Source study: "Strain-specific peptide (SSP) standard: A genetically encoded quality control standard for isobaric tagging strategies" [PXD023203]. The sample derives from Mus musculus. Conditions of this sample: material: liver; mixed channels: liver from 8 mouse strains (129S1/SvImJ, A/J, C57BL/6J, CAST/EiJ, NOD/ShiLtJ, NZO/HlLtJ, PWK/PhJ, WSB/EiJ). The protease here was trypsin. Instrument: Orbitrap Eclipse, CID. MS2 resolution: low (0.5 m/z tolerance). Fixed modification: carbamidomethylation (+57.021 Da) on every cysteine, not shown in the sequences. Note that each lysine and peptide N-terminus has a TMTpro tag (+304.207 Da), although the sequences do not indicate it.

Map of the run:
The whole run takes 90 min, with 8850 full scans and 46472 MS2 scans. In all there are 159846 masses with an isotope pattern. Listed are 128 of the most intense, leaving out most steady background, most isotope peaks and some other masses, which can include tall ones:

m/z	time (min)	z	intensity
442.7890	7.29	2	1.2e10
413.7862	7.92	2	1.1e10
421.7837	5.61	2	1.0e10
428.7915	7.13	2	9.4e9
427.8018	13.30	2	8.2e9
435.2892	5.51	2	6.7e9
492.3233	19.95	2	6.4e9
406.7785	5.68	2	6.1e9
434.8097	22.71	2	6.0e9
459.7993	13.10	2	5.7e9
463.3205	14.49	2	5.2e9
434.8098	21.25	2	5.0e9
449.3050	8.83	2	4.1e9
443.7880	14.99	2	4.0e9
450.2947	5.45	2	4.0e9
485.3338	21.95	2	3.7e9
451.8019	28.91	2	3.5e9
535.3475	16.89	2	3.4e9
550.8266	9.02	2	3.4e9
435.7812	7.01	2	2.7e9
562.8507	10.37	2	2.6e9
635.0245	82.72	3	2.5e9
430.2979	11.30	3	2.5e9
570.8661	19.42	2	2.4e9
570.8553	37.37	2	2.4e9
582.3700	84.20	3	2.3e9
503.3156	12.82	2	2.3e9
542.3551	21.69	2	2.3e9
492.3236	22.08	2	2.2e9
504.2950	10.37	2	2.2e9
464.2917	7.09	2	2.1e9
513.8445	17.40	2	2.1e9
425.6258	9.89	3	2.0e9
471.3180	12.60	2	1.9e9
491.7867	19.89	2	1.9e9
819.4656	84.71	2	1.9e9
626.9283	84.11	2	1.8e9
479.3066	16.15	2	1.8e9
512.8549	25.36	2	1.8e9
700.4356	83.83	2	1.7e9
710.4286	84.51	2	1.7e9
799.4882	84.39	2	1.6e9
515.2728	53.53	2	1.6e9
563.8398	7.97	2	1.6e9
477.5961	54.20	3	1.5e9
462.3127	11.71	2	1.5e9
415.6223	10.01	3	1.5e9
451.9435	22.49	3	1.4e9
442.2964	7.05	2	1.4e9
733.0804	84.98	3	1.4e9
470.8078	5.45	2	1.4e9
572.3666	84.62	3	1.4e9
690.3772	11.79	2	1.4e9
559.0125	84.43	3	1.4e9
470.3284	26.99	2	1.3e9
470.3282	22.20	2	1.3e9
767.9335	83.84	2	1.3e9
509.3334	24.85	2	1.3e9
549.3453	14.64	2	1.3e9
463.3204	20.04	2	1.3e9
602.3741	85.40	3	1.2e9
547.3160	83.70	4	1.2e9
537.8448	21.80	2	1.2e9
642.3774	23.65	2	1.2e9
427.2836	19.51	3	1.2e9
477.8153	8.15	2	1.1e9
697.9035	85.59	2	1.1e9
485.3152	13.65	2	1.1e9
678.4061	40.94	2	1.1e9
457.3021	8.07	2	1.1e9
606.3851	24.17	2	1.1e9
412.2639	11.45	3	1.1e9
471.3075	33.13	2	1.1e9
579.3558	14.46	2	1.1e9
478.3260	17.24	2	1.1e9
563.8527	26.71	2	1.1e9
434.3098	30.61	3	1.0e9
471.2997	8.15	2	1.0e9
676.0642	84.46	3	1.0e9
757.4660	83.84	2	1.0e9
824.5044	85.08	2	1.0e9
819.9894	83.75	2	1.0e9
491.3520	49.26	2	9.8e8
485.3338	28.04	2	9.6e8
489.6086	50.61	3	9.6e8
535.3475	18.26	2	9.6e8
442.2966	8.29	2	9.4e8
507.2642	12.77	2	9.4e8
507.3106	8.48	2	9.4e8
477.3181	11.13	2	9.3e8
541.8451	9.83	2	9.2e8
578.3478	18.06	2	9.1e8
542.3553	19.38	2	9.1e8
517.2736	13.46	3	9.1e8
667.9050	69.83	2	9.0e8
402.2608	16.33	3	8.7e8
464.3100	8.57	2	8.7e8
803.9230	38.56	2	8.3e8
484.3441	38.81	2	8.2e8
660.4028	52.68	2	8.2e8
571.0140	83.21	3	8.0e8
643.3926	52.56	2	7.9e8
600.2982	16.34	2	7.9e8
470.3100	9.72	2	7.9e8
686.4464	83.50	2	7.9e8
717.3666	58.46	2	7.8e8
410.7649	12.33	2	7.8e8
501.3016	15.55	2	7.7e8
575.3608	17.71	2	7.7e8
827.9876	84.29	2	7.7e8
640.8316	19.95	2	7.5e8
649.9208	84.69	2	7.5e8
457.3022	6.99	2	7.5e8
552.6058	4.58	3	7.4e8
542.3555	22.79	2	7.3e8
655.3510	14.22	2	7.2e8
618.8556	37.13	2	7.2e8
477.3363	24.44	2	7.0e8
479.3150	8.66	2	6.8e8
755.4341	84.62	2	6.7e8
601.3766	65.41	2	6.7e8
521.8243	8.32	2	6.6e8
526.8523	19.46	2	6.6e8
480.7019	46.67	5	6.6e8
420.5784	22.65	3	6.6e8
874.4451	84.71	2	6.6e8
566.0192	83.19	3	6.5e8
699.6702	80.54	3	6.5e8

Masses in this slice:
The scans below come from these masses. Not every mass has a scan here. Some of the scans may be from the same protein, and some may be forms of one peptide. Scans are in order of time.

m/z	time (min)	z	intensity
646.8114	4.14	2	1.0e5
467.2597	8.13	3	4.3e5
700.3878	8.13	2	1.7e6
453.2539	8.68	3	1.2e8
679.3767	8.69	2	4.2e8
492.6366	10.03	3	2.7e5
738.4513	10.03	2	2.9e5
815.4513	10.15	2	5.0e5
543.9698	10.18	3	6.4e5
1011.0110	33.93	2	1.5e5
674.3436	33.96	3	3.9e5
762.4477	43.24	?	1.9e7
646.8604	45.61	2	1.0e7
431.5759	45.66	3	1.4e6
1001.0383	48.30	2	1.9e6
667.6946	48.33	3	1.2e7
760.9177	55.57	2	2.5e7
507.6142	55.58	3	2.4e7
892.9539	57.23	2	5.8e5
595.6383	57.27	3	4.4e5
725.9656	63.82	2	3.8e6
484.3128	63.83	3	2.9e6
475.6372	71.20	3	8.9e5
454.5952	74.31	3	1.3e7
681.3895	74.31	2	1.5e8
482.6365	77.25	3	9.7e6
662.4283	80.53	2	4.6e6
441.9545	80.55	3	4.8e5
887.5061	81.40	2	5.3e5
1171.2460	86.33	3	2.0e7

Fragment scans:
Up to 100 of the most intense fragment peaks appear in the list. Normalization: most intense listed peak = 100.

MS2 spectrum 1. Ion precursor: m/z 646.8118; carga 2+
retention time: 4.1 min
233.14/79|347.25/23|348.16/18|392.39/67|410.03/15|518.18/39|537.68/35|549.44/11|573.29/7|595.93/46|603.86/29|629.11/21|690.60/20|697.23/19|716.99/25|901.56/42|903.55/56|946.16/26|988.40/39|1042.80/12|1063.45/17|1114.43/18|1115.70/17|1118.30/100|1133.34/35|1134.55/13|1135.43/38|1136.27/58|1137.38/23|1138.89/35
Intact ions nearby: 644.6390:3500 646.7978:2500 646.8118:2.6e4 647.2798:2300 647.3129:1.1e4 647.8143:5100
Candidates, best first:
#1 SPGGGGNDGDR: 70%
#2 other: 30%
From: Isoform Alpha of Nectin-2 (Nectin2, P32507-2) (or a close relative), if the peptide is right
Identified fragments: y_3+ = 347.25, y_7+ = 690.60, y_10+ = 901.56, b_1+ = 392.39, a_3+ = 518.18

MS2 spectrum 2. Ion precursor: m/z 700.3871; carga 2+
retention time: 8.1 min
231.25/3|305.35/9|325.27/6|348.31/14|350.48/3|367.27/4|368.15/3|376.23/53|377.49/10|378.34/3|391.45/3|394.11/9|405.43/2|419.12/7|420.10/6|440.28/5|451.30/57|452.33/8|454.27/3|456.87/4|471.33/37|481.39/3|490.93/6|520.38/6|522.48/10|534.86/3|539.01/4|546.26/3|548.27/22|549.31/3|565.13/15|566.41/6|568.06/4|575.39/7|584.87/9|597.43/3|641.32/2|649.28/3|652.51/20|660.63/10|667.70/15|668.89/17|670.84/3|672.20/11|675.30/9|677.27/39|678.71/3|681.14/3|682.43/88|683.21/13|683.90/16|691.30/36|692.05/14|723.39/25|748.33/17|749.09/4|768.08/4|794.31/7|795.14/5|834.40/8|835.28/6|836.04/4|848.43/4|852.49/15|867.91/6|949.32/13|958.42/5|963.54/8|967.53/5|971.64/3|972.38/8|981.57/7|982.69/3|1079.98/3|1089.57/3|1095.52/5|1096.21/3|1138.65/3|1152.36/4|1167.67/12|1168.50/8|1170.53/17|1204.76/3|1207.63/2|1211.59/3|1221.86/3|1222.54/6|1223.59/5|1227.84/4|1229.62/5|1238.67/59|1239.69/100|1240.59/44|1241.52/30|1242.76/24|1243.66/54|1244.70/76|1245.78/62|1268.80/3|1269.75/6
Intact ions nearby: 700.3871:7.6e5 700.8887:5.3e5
Candidates, best first:
#1 NEEASNK: 99%
From: Guanylate-binding protein 6 (Gbp6, A0A0G2JDV3)
Identified fragments: y_1+ = 451.30, y_3+ = 652.51, y_4+ = 723.39, y_5+ = 852.49, y_6+ = 981.57, b_2+ = 548.27, b_3+ = 677.27, b_4+ = 748.33, b_6+ = 949.32, y_5-H2O+ = 834.40, y_6-H2O+ = 963.54, a_3+ = 649.28, parent-H2O++ = 691.30, y_1+ 13C = 452.33, b_2+ 13C = 549.31, y_6+ 13C = 982.69

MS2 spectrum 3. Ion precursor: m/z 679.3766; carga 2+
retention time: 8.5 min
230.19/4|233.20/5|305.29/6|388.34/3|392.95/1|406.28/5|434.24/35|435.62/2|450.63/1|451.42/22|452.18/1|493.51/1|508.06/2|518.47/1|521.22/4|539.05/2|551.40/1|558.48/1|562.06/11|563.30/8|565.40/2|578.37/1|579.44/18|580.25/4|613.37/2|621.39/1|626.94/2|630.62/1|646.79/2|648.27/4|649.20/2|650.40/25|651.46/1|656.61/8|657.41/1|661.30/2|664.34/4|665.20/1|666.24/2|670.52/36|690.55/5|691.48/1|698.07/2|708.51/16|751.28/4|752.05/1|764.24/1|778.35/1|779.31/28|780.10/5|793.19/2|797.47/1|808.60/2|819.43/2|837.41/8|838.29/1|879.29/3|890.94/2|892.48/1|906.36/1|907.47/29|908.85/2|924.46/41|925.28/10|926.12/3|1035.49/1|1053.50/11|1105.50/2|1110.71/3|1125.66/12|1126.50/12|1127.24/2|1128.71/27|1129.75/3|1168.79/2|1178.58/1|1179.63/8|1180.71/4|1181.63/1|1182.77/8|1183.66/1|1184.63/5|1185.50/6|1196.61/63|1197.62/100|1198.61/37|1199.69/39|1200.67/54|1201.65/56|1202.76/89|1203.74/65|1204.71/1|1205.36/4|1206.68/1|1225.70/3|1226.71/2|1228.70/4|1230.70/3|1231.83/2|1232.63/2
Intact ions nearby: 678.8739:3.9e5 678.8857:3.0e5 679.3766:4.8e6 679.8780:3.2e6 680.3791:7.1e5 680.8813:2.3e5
Candidates, best first:
#1 TDGAEEK: 90%
From: Wings apart-like protein homolog (Wapl, Q65Z40)
Identified fragments: y_1+ = 451.42, y_5+ = 837.41, b_1+ = 406.28, b_2+ = 521.22, b_6+ = 907.47, y_5-H2O+ = 819.43, parent-H2O++ = 670.52, y_5+ 13C = 838.29

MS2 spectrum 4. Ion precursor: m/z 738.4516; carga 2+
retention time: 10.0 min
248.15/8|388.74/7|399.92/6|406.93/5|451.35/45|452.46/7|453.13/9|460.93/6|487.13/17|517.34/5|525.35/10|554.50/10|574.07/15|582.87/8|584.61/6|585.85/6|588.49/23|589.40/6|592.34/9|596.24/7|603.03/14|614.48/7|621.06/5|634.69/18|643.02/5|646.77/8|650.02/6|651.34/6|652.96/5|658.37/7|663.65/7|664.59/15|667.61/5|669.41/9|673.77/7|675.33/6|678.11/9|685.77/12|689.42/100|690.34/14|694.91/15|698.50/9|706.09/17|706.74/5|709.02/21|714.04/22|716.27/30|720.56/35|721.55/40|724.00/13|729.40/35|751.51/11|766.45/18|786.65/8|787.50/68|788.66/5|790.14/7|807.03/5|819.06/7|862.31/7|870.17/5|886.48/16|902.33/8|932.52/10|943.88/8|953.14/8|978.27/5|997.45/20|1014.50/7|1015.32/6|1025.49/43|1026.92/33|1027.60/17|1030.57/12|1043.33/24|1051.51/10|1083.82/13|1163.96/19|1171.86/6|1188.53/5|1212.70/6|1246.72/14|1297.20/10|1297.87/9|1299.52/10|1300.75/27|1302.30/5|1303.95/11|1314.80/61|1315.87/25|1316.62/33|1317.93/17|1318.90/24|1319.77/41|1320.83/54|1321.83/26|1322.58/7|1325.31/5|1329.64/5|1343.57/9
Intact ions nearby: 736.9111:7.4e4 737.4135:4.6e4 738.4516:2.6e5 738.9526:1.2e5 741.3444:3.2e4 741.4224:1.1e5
Candidates, best first:
#1 RIDAQHK: 95%
From: Propionyl-CoA carboxylase beta chain, mitochondrial (Pccb, Q99MN9)
Identified fragments: y_1+ = 451.35, y_2+ = 588.49, y_3+ = 716.27, y_4+ = 787.50, y_5+ = 902.33, b_3+ = 689.42, b_6+ = 1025.49, y_3-H2O+ = 698.50, parent-H2O++ = 729.40, y_1+ 13C = 452.46, y_2+ 13C = 589.40, b_3+ 13C = 690.34, y_4+ 13C = 788.66

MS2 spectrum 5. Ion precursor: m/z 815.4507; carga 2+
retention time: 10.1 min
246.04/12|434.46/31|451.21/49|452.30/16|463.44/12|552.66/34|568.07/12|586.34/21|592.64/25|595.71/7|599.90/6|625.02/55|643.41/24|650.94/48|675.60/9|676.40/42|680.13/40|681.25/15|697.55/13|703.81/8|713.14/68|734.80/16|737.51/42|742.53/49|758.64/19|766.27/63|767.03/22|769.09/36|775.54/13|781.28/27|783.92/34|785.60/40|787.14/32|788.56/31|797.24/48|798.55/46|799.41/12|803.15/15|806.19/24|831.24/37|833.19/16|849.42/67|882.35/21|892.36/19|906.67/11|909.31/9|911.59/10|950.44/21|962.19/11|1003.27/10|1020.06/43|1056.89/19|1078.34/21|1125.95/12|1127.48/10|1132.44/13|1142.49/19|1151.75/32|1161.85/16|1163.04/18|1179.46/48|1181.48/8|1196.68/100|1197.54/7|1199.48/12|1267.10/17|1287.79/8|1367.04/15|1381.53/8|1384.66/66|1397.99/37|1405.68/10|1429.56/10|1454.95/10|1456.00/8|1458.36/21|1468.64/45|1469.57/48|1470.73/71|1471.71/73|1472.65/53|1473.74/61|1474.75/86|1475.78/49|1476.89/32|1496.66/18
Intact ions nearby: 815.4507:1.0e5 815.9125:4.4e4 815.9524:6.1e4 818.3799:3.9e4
Candidates, best first:
#1 EASEQTQTK: 99%
From: FK506-binding protein 15 (Fkbp15, Q6P9Q6)
Identified fragments: y_1+ = 451.21, y_3+ = 680.13, y_4+ = 781.28, y_5+ = 909.31, y_8+ = 1196.68, b_5+ = 849.42, b_6+ = 950.44, b_7+ = 1078.34, b_8+ = 1179.46, y_5-NH3+ = 892.36, parent-H2O++ = 806.19, y_1+ 13C = 452.30, y_3+ 13C = 681.25, y_8+ 13C = 1197.54

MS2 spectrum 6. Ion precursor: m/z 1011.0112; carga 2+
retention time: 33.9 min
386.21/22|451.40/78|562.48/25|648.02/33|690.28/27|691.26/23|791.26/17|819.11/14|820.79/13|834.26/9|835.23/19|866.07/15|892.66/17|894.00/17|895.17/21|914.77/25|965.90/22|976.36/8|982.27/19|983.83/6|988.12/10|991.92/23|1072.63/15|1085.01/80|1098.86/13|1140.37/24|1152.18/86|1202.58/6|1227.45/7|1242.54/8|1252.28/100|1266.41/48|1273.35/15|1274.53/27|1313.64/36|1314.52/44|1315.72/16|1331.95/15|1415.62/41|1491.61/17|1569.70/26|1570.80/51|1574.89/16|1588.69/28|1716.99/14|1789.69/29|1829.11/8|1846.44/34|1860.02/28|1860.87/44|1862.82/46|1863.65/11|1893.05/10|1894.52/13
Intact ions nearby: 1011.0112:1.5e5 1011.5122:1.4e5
Candidates, best first:
#1 EQQEYMEAQEK: 99%
From: Guanylate-binding protein 6 (Gbp6, A0A0G2JDV3)
Identified fragments: y_1+ = 451.40, y_7+ = 1202.58, b_2+ = 562.48, b_7+ = 1242.54, b_8+ = 1313.64, b_10+ = 1570.80

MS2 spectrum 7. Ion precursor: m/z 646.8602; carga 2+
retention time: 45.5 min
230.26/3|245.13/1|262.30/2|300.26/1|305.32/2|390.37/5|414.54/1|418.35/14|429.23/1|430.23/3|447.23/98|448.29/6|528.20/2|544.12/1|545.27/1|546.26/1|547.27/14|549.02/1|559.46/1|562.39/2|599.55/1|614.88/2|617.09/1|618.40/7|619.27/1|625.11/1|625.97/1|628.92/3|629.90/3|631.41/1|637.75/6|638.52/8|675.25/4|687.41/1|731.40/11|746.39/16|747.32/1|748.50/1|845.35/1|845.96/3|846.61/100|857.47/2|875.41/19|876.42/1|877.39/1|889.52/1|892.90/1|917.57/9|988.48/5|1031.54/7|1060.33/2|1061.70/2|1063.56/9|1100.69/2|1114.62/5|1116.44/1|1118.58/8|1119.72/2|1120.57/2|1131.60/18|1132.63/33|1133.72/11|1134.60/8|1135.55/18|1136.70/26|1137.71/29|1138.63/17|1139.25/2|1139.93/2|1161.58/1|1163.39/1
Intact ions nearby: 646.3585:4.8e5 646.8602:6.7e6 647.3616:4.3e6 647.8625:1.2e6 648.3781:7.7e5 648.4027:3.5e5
Candidates, best first:
#1 LEALDANSR: 99%
From: Clathrin light chain A (Clta, O08585)
Identified fragments: y_2+ = 262.30, y_4+ = 447.23, y_5+ = 562.39, y_6+ = 675.25, y_7+ = 746.39, y_8+ = 875.41, b_1+ = 418.35, b_2+ = 547.27, b_3+ = 618.40, b_4+ = 731.40, b_5+ = 846.61, b_6+ = 917.57, b_7+ = 1031.54, b_8+ = 1118.58, y_4-NH3+ = 430.23, b_8-H2O+ = 1100.69, a_1+ = 390.37, y_4+ 13C = 448.29, b_3+ 13C = 619.27, y_7+ 13C = 747.32, y_8+ 13C = 876.42, b_8+ 13C = 1119.72

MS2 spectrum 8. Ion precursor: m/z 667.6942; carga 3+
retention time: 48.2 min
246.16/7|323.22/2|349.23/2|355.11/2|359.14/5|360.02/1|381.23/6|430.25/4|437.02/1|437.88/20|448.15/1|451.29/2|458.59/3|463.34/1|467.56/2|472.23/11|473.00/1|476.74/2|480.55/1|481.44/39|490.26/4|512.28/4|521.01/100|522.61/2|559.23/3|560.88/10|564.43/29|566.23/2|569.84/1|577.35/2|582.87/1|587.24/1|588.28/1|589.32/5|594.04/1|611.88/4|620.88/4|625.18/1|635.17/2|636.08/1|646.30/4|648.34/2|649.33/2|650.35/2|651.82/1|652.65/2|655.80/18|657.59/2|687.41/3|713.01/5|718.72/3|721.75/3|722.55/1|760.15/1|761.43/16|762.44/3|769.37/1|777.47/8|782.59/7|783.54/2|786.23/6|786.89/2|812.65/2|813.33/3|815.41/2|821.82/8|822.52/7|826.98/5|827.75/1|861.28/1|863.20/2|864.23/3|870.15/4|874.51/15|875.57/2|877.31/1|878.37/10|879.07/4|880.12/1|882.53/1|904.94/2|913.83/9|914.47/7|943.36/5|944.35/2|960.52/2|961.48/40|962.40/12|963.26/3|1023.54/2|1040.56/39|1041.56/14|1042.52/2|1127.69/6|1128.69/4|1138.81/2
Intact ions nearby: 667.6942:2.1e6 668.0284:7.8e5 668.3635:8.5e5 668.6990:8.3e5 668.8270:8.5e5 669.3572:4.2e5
Candidates, best first:
#1 GQVGDLSPQQQEALAR: 99%
From: SEC14-like protein 4 (Sec14l4, Q8R0F9)
Identified fragments: y_2+ = 246.16, y_4+ = 430.25, y_6+ = 687.41, y_7+ = 815.41, y_9+ = 1040.56, y_9++ = 521.01, y_10+ = 1127.69, y_10++ = 564.43, y_11++ = 620.88, b_2+ = 490.26, b_3+ = 589.32, b_4+ = 646.30, b_5+ = 761.43, b_6+ = 874.51, b_6++ = 437.88, b_7+ = 961.48, b_7++ = 481.44, b_13++ = 821.82, b_14++ = 878.37, b_15++ = 913.83, y_8++ or b_2-H2O+ = 472.23, b_5+ 13C = 762.44, b_6+ 13C = 875.57, b_7+ 13C = 962.40, y_9+ 13C = 1041.56, y_10+ 13C = 1128.69

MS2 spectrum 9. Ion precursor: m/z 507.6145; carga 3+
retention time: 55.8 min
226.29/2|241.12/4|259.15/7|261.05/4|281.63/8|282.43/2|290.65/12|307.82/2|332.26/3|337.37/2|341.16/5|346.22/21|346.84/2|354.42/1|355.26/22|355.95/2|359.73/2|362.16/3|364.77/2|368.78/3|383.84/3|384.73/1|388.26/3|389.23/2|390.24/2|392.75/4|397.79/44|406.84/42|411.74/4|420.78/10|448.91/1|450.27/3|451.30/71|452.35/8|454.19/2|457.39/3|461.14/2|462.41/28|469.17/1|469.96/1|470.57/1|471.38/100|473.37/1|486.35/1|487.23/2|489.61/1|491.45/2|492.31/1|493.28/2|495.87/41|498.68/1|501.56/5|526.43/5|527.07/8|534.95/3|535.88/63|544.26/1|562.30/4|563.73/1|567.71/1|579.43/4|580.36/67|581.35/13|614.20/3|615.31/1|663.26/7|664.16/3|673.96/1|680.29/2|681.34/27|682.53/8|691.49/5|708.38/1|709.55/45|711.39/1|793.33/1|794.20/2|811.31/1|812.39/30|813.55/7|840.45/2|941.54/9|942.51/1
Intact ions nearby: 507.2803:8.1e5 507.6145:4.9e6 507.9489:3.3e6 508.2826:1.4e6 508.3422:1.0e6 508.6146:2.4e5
Candidates, best first:
#1 FQTMEEK: 99%
From: Large ribosomal subunit protein uL3 (Rpl3, P27659)
Identified fragments: y_1+ = 451.30, y_1++ = 226.29, y_3+ = 709.55, y_3++ = 355.26, y_4++ = 420.78, b_3+ = 681.34, b_4+ = 812.39, b_4++ = 406.84, y_3-H2O+ = 691.49, b_4-H2O++ = 397.79, y_2++ or b_2++ = 290.65, b_5-H2O++ or y_5-H2O++ = 462.41, y_5++ or b_5++ = 471.38, y_2+ or b_2+ = 580.36, y_5+ or b_5+ = 941.54, b_3+ 13C = 682.53, b_4+ 13C = 813.55

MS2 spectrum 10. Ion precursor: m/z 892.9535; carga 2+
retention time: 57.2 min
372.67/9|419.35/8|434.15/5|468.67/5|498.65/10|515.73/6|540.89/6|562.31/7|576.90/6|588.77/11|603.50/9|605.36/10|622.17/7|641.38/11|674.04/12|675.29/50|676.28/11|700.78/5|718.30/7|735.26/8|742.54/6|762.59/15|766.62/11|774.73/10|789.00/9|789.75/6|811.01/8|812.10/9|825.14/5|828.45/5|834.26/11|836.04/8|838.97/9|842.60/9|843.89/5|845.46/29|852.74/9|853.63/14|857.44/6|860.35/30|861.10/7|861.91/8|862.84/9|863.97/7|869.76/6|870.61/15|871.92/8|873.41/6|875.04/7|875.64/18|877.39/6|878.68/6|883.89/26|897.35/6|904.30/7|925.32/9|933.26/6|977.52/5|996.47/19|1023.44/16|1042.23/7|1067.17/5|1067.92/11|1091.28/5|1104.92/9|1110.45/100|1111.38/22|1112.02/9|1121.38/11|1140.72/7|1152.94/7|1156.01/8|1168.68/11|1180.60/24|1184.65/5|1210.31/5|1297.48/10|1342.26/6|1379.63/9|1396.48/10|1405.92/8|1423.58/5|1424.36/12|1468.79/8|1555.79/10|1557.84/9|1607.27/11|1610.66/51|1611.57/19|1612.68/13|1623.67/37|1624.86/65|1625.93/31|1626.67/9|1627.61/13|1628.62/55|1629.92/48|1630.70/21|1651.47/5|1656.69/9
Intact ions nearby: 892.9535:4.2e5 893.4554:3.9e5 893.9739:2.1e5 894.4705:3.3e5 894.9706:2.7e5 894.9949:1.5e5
Candidates, best first:
#1 GPTDSYAAISEVDR: 99%
From: Clathrin light chain A (Clta, O08585)
Identified fragments: y_5+ = 605.36, y_6+ = 718.30, y_8+ = 860.35, y_9+ = 1023.44, y_10+ = 1110.45, y_13+ = 1423.58, b_4+ = 675.29, b_6+ = 925.32, b_7+ = 996.47, b_9+ = 1180.60, b_13+ = 1610.66, a_6+ = 897.35, parent-H2O++ = 883.89, b_4+ 13C = 676.28, y_10+ 13C = 1111.38, b_13+ 13C = 1611.57

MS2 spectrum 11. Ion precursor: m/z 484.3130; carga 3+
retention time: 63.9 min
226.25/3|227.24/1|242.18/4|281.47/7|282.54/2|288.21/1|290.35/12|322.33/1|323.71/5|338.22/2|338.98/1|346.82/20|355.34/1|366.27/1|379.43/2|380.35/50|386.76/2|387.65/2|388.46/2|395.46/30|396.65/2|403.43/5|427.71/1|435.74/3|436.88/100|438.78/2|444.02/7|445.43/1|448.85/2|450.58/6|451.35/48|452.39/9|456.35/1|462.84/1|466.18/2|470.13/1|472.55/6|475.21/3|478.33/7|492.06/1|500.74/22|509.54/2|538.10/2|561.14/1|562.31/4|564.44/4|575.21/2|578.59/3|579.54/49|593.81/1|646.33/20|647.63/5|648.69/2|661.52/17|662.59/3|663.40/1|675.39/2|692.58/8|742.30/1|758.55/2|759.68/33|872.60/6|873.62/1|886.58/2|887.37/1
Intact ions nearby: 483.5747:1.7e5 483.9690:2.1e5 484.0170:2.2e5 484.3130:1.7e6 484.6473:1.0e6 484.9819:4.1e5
Candidates, best first:
#1 QAAAILQK: 99%
From: Putative hydroxypyruvate isomerase (Hyi, Q8R1F5)
Identified fragments: y_1+ = 451.35, y_1++ = 226.25, y_2+ = 579.54, y_2++ = 290.35, y_3+ = 692.58, y_3++ = 346.82, y_4++ = 403.43, b_4+ = 646.33, b_4++ = 323.71, b_5+ = 759.68, b_5++ = 380.35, b_6+ = 872.60, b_6++ = 436.88, b_7++ = 500.74, y_1+ 13C = 452.39, b_6+ 13C = 873.62

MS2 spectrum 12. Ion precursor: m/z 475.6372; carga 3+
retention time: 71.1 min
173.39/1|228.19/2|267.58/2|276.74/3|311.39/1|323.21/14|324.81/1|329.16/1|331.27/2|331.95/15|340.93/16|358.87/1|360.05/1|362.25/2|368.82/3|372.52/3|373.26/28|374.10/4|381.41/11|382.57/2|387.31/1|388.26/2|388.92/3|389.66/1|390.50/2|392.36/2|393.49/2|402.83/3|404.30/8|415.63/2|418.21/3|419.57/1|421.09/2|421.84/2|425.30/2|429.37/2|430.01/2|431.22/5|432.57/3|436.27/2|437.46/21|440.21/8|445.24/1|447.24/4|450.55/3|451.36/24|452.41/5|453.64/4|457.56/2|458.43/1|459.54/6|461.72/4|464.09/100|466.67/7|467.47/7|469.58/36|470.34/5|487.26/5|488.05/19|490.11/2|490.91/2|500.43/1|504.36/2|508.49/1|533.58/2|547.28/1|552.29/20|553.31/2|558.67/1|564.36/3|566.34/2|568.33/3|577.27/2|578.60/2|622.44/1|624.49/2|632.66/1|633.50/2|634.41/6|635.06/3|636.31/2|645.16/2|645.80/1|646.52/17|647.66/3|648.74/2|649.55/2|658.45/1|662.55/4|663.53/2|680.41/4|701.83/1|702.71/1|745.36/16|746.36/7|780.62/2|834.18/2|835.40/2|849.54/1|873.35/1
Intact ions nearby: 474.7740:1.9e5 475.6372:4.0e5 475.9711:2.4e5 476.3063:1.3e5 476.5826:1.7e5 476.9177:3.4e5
Candidates, best first:
#1 S[Formyl]LLVQTK: 65%
#2 other: 35%
From: Large ribosomal subunit protein uL3 (Rpl3, P27659), if the peptide is right
Identified fragments: y_1+ = 451.36, y_2+ = 552.29, y_3+ = 680.41, y_3++ = 340.93, b_3+ = 646.52, b_4+ = 745.36, b_4++ = 373.26, b_5++ = 437.46, b_6++ = 488.05, y_4-H2O++ = 381.41, parent-H2O+++ = 469.58, y_1+ 13C = 452.41, y_2+ 13C = 553.31, b_3+ 13C = 647.66, b_4+ 13C = 746.36

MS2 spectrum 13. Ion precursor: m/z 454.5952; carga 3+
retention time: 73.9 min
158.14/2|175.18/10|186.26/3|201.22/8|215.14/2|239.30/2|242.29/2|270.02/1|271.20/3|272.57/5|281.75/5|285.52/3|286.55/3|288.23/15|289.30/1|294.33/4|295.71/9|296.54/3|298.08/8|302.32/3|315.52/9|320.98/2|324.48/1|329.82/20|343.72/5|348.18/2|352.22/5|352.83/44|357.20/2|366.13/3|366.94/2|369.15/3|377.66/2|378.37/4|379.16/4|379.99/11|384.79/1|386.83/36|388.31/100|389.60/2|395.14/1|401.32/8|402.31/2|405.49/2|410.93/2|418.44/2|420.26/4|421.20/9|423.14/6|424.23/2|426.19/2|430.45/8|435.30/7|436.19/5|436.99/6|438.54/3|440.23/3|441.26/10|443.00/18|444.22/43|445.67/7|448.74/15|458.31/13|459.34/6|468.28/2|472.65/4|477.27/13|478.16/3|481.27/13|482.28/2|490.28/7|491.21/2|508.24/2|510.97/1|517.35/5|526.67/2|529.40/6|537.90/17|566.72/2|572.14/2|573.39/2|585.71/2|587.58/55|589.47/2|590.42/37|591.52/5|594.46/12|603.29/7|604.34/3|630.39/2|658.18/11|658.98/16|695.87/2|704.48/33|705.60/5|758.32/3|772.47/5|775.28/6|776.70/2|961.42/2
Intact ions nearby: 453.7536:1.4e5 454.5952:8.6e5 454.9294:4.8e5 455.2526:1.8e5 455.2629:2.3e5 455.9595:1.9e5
Candidates, best first:
#1 DGLNAEGLLR: 99%
From: Regucalcin (Rgn, Q64374)
Identified fragments: y_1+ = 175.18, y_2+ = 288.23, y_3+ = 401.32, y_4+ = 458.31, y_5+ = 587.58, y_5++ = 294.33, y_6++ = 329.82, y_7+ = 772.47, y_7++ = 386.83, b_1+ = 420.26, b_2+ = 477.27, b_3+ = 590.42, b_3++ = 295.71, b_4+ = 704.48, b_4++ = 352.83, b_5++ = 388.31, b_7++ = 481.27, b_8++ = 537.90, b_9++ = 594.46, y_1-NH3+ = 158.14, y_2-NH3+ = 271.20, y_4-NH3+ = 441.26, parent-H2O+++ = 448.74, y_3+ 13C = 402.31, b_2+ 13C = 478.16, b_3+ 13C = 591.52, b_4+ 13C = 705.60

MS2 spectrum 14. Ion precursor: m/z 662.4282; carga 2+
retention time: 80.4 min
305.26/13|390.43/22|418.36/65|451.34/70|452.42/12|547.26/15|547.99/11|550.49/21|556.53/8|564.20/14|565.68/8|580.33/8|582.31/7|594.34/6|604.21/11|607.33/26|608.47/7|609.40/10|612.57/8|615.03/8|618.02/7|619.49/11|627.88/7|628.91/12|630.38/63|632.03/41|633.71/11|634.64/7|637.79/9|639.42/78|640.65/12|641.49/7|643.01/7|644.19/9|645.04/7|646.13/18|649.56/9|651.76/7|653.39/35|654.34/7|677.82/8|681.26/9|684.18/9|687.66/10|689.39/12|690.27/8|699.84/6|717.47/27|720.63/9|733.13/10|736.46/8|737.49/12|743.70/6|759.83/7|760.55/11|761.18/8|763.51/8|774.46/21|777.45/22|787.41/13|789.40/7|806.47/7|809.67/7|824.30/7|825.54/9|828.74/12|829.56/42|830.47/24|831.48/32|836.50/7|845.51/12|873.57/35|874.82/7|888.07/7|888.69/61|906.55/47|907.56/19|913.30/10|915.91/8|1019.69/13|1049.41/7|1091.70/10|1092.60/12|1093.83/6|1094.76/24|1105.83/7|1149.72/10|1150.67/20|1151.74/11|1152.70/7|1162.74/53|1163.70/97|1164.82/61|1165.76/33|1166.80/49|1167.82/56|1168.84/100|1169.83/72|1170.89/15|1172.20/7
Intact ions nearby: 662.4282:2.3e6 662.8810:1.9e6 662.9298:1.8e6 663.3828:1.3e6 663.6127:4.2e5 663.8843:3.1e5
Candidates, best first:
#1 IT[Formyl]GLGVK: 90%
From: Regucalcin (Rgn, Q64374)
Identified fragments: y_1+ = 451.34, y_2+ = 550.49, y_3+ = 607.33, y_4+ = 720.63, y_5+ = 777.45, y_6+ = 906.55, b_1+ = 418.36, b_2+ = 547.26, b_4+ = 717.47, b_5+ = 774.46, b_6+ = 873.57, y_5-NH3+ = 760.55, parent-H2O++ = 653.39, y_1+ 13C = 452.42, y_3+ 13C = 608.47, y_6+ 13C = 907.56

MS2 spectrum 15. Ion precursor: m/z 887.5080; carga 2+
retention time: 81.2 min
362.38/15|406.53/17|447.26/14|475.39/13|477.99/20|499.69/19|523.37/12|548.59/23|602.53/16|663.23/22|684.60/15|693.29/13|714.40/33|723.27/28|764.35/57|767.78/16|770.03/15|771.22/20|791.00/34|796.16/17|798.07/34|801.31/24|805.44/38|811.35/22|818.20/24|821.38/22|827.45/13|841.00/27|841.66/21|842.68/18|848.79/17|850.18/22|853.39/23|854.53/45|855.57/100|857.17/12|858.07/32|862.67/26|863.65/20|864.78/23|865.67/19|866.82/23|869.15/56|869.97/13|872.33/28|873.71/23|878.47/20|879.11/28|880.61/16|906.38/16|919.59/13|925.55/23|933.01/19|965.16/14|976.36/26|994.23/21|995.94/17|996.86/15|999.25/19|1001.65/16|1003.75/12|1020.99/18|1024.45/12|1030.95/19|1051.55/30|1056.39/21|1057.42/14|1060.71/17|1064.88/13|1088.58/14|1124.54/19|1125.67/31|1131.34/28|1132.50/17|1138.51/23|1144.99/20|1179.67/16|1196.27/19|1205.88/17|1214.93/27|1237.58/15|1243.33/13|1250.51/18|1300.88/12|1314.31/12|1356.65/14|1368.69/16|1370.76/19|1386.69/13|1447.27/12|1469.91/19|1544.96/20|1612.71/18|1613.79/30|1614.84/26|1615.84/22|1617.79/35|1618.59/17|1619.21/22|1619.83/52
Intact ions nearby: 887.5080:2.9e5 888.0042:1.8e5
Candidates, best first: unassigned

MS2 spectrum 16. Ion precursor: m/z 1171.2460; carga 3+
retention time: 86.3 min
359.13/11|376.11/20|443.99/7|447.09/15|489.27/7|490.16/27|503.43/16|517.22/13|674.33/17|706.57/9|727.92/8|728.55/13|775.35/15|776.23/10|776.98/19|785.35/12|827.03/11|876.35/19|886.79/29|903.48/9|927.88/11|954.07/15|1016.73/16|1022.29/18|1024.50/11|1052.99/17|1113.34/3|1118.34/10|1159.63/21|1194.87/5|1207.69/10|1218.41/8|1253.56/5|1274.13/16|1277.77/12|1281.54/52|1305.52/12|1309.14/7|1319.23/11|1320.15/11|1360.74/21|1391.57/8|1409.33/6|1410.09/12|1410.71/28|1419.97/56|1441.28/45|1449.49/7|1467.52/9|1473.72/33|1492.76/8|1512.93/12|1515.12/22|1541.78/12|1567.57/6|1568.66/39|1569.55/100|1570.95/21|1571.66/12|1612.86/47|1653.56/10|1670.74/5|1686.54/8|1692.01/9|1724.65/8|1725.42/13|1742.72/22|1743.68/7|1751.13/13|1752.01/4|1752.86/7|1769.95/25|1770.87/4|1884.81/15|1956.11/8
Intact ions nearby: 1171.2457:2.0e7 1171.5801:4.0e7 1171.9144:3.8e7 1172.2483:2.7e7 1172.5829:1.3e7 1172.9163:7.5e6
Candidates, best first:
#1 IFYYIDSLSYTVDAFDYDLQTGQISNR: 99%
From: Regucalcin (Rgn, Q64374)
Identified fragments: y_3+ = 376.11, y_4+ = 489.27, y_6+ = 674.33, y_7+ = 775.35, y_8+ = 903.48, y_9+ = 1016.73, y_15+ = 1742.72, y_25++ = 1473.72, b_3+ = 728.55, b_10+ = 1569.55, b_11+ = 1670.74, b_12+ = 1769.95, b_13+ = 1884.81, b_14+ = 1956.11, b_19++ = 1305.52, b_21++ = 1419.97, b_24++ = 1568.66, y_3-NH3+ = 359.13, y_12-H2O+ = 1391.57, y_15-H2O+ = 1724.65, b_12-NH3+ = 1752.86, b_21-H2O++ = 1410.71, a_10+ = 1541.78, y_15+ 13C = 1743.68, b_12+ 13C = 1770.87

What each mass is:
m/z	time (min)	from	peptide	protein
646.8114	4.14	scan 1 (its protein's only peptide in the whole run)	SPGGGGNDGDR (uncertain)	Nectin2 (or a close relative), if the peptide is right (rests on one peptide)
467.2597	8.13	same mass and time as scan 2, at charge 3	NEEASNK	Gbp6
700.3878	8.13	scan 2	NEEASNK	Gbp6
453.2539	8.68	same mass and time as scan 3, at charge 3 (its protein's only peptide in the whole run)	TDGAEEK	Wapl (rests on one peptide)
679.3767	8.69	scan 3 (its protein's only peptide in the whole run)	TDGAEEK	Wapl (rests on one peptide)
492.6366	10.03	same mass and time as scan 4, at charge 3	RIDAQHK	Pccb
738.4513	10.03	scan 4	RIDAQHK	Pccb
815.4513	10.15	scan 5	EASEQTQTK	Fkbp15
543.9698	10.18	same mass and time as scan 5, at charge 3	EASEQTQTK	Fkbp15
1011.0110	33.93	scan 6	EQQEYMEAQEK	Gbp6
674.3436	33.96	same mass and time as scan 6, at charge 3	EQQEYMEAQEK	Gbp6
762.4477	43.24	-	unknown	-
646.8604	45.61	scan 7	LEALDANSR	Clta
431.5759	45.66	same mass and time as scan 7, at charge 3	LEALDANSR	Clta
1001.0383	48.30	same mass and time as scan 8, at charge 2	GQVGDLSPQQQEALAR	Sec14l4
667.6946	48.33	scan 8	GQVGDLSPQQQEALAR	Sec14l4
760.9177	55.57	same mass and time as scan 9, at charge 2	FQTMEEK	Rpl3
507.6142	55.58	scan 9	FQTMEEK	Rpl3
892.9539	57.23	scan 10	GPTDSYAAISEVDR	Clta
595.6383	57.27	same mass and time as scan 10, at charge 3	GPTDSYAAISEVDR	Clta
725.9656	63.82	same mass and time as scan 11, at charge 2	QAAAILQK	Hyi
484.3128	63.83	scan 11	QAAAILQK	Hyi
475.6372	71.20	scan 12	S[Formyl]LLVQTK (uncertain)	Rpl3, if the peptide is right
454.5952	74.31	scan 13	DGLNAEGLLR	Rgn
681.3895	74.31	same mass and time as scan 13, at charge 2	DGLNAEGLLR	Rgn
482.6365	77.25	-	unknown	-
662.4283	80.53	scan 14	IT[Formyl]GLGVK	Rgn
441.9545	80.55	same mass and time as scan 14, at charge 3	IT[Formyl]GLGVK	Rgn
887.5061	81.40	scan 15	unknown	-
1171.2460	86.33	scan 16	IFYYIDSLSYTVDAFDYDLQTGQISNR	Rgn

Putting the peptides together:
- Scans 2 and 6: 2 peptides of Guanylate-binding protein 6 (Gbp6, A0A0G2JDV3). These scans cover residues 396-402 and 507-517 of its 611 residues.
- Scans 7 and 10: 2 peptides of Clathrin light chain A (Clta, O08585). These scans cover residues 88-101 and 120-128 of its 235 residues.
- Scans 13, 14 and 16: 3 peptides of Regucalcin (Rgn, Q64374). These scans cover residues 164-190, 265-274 and 284-290 of its 299 residues.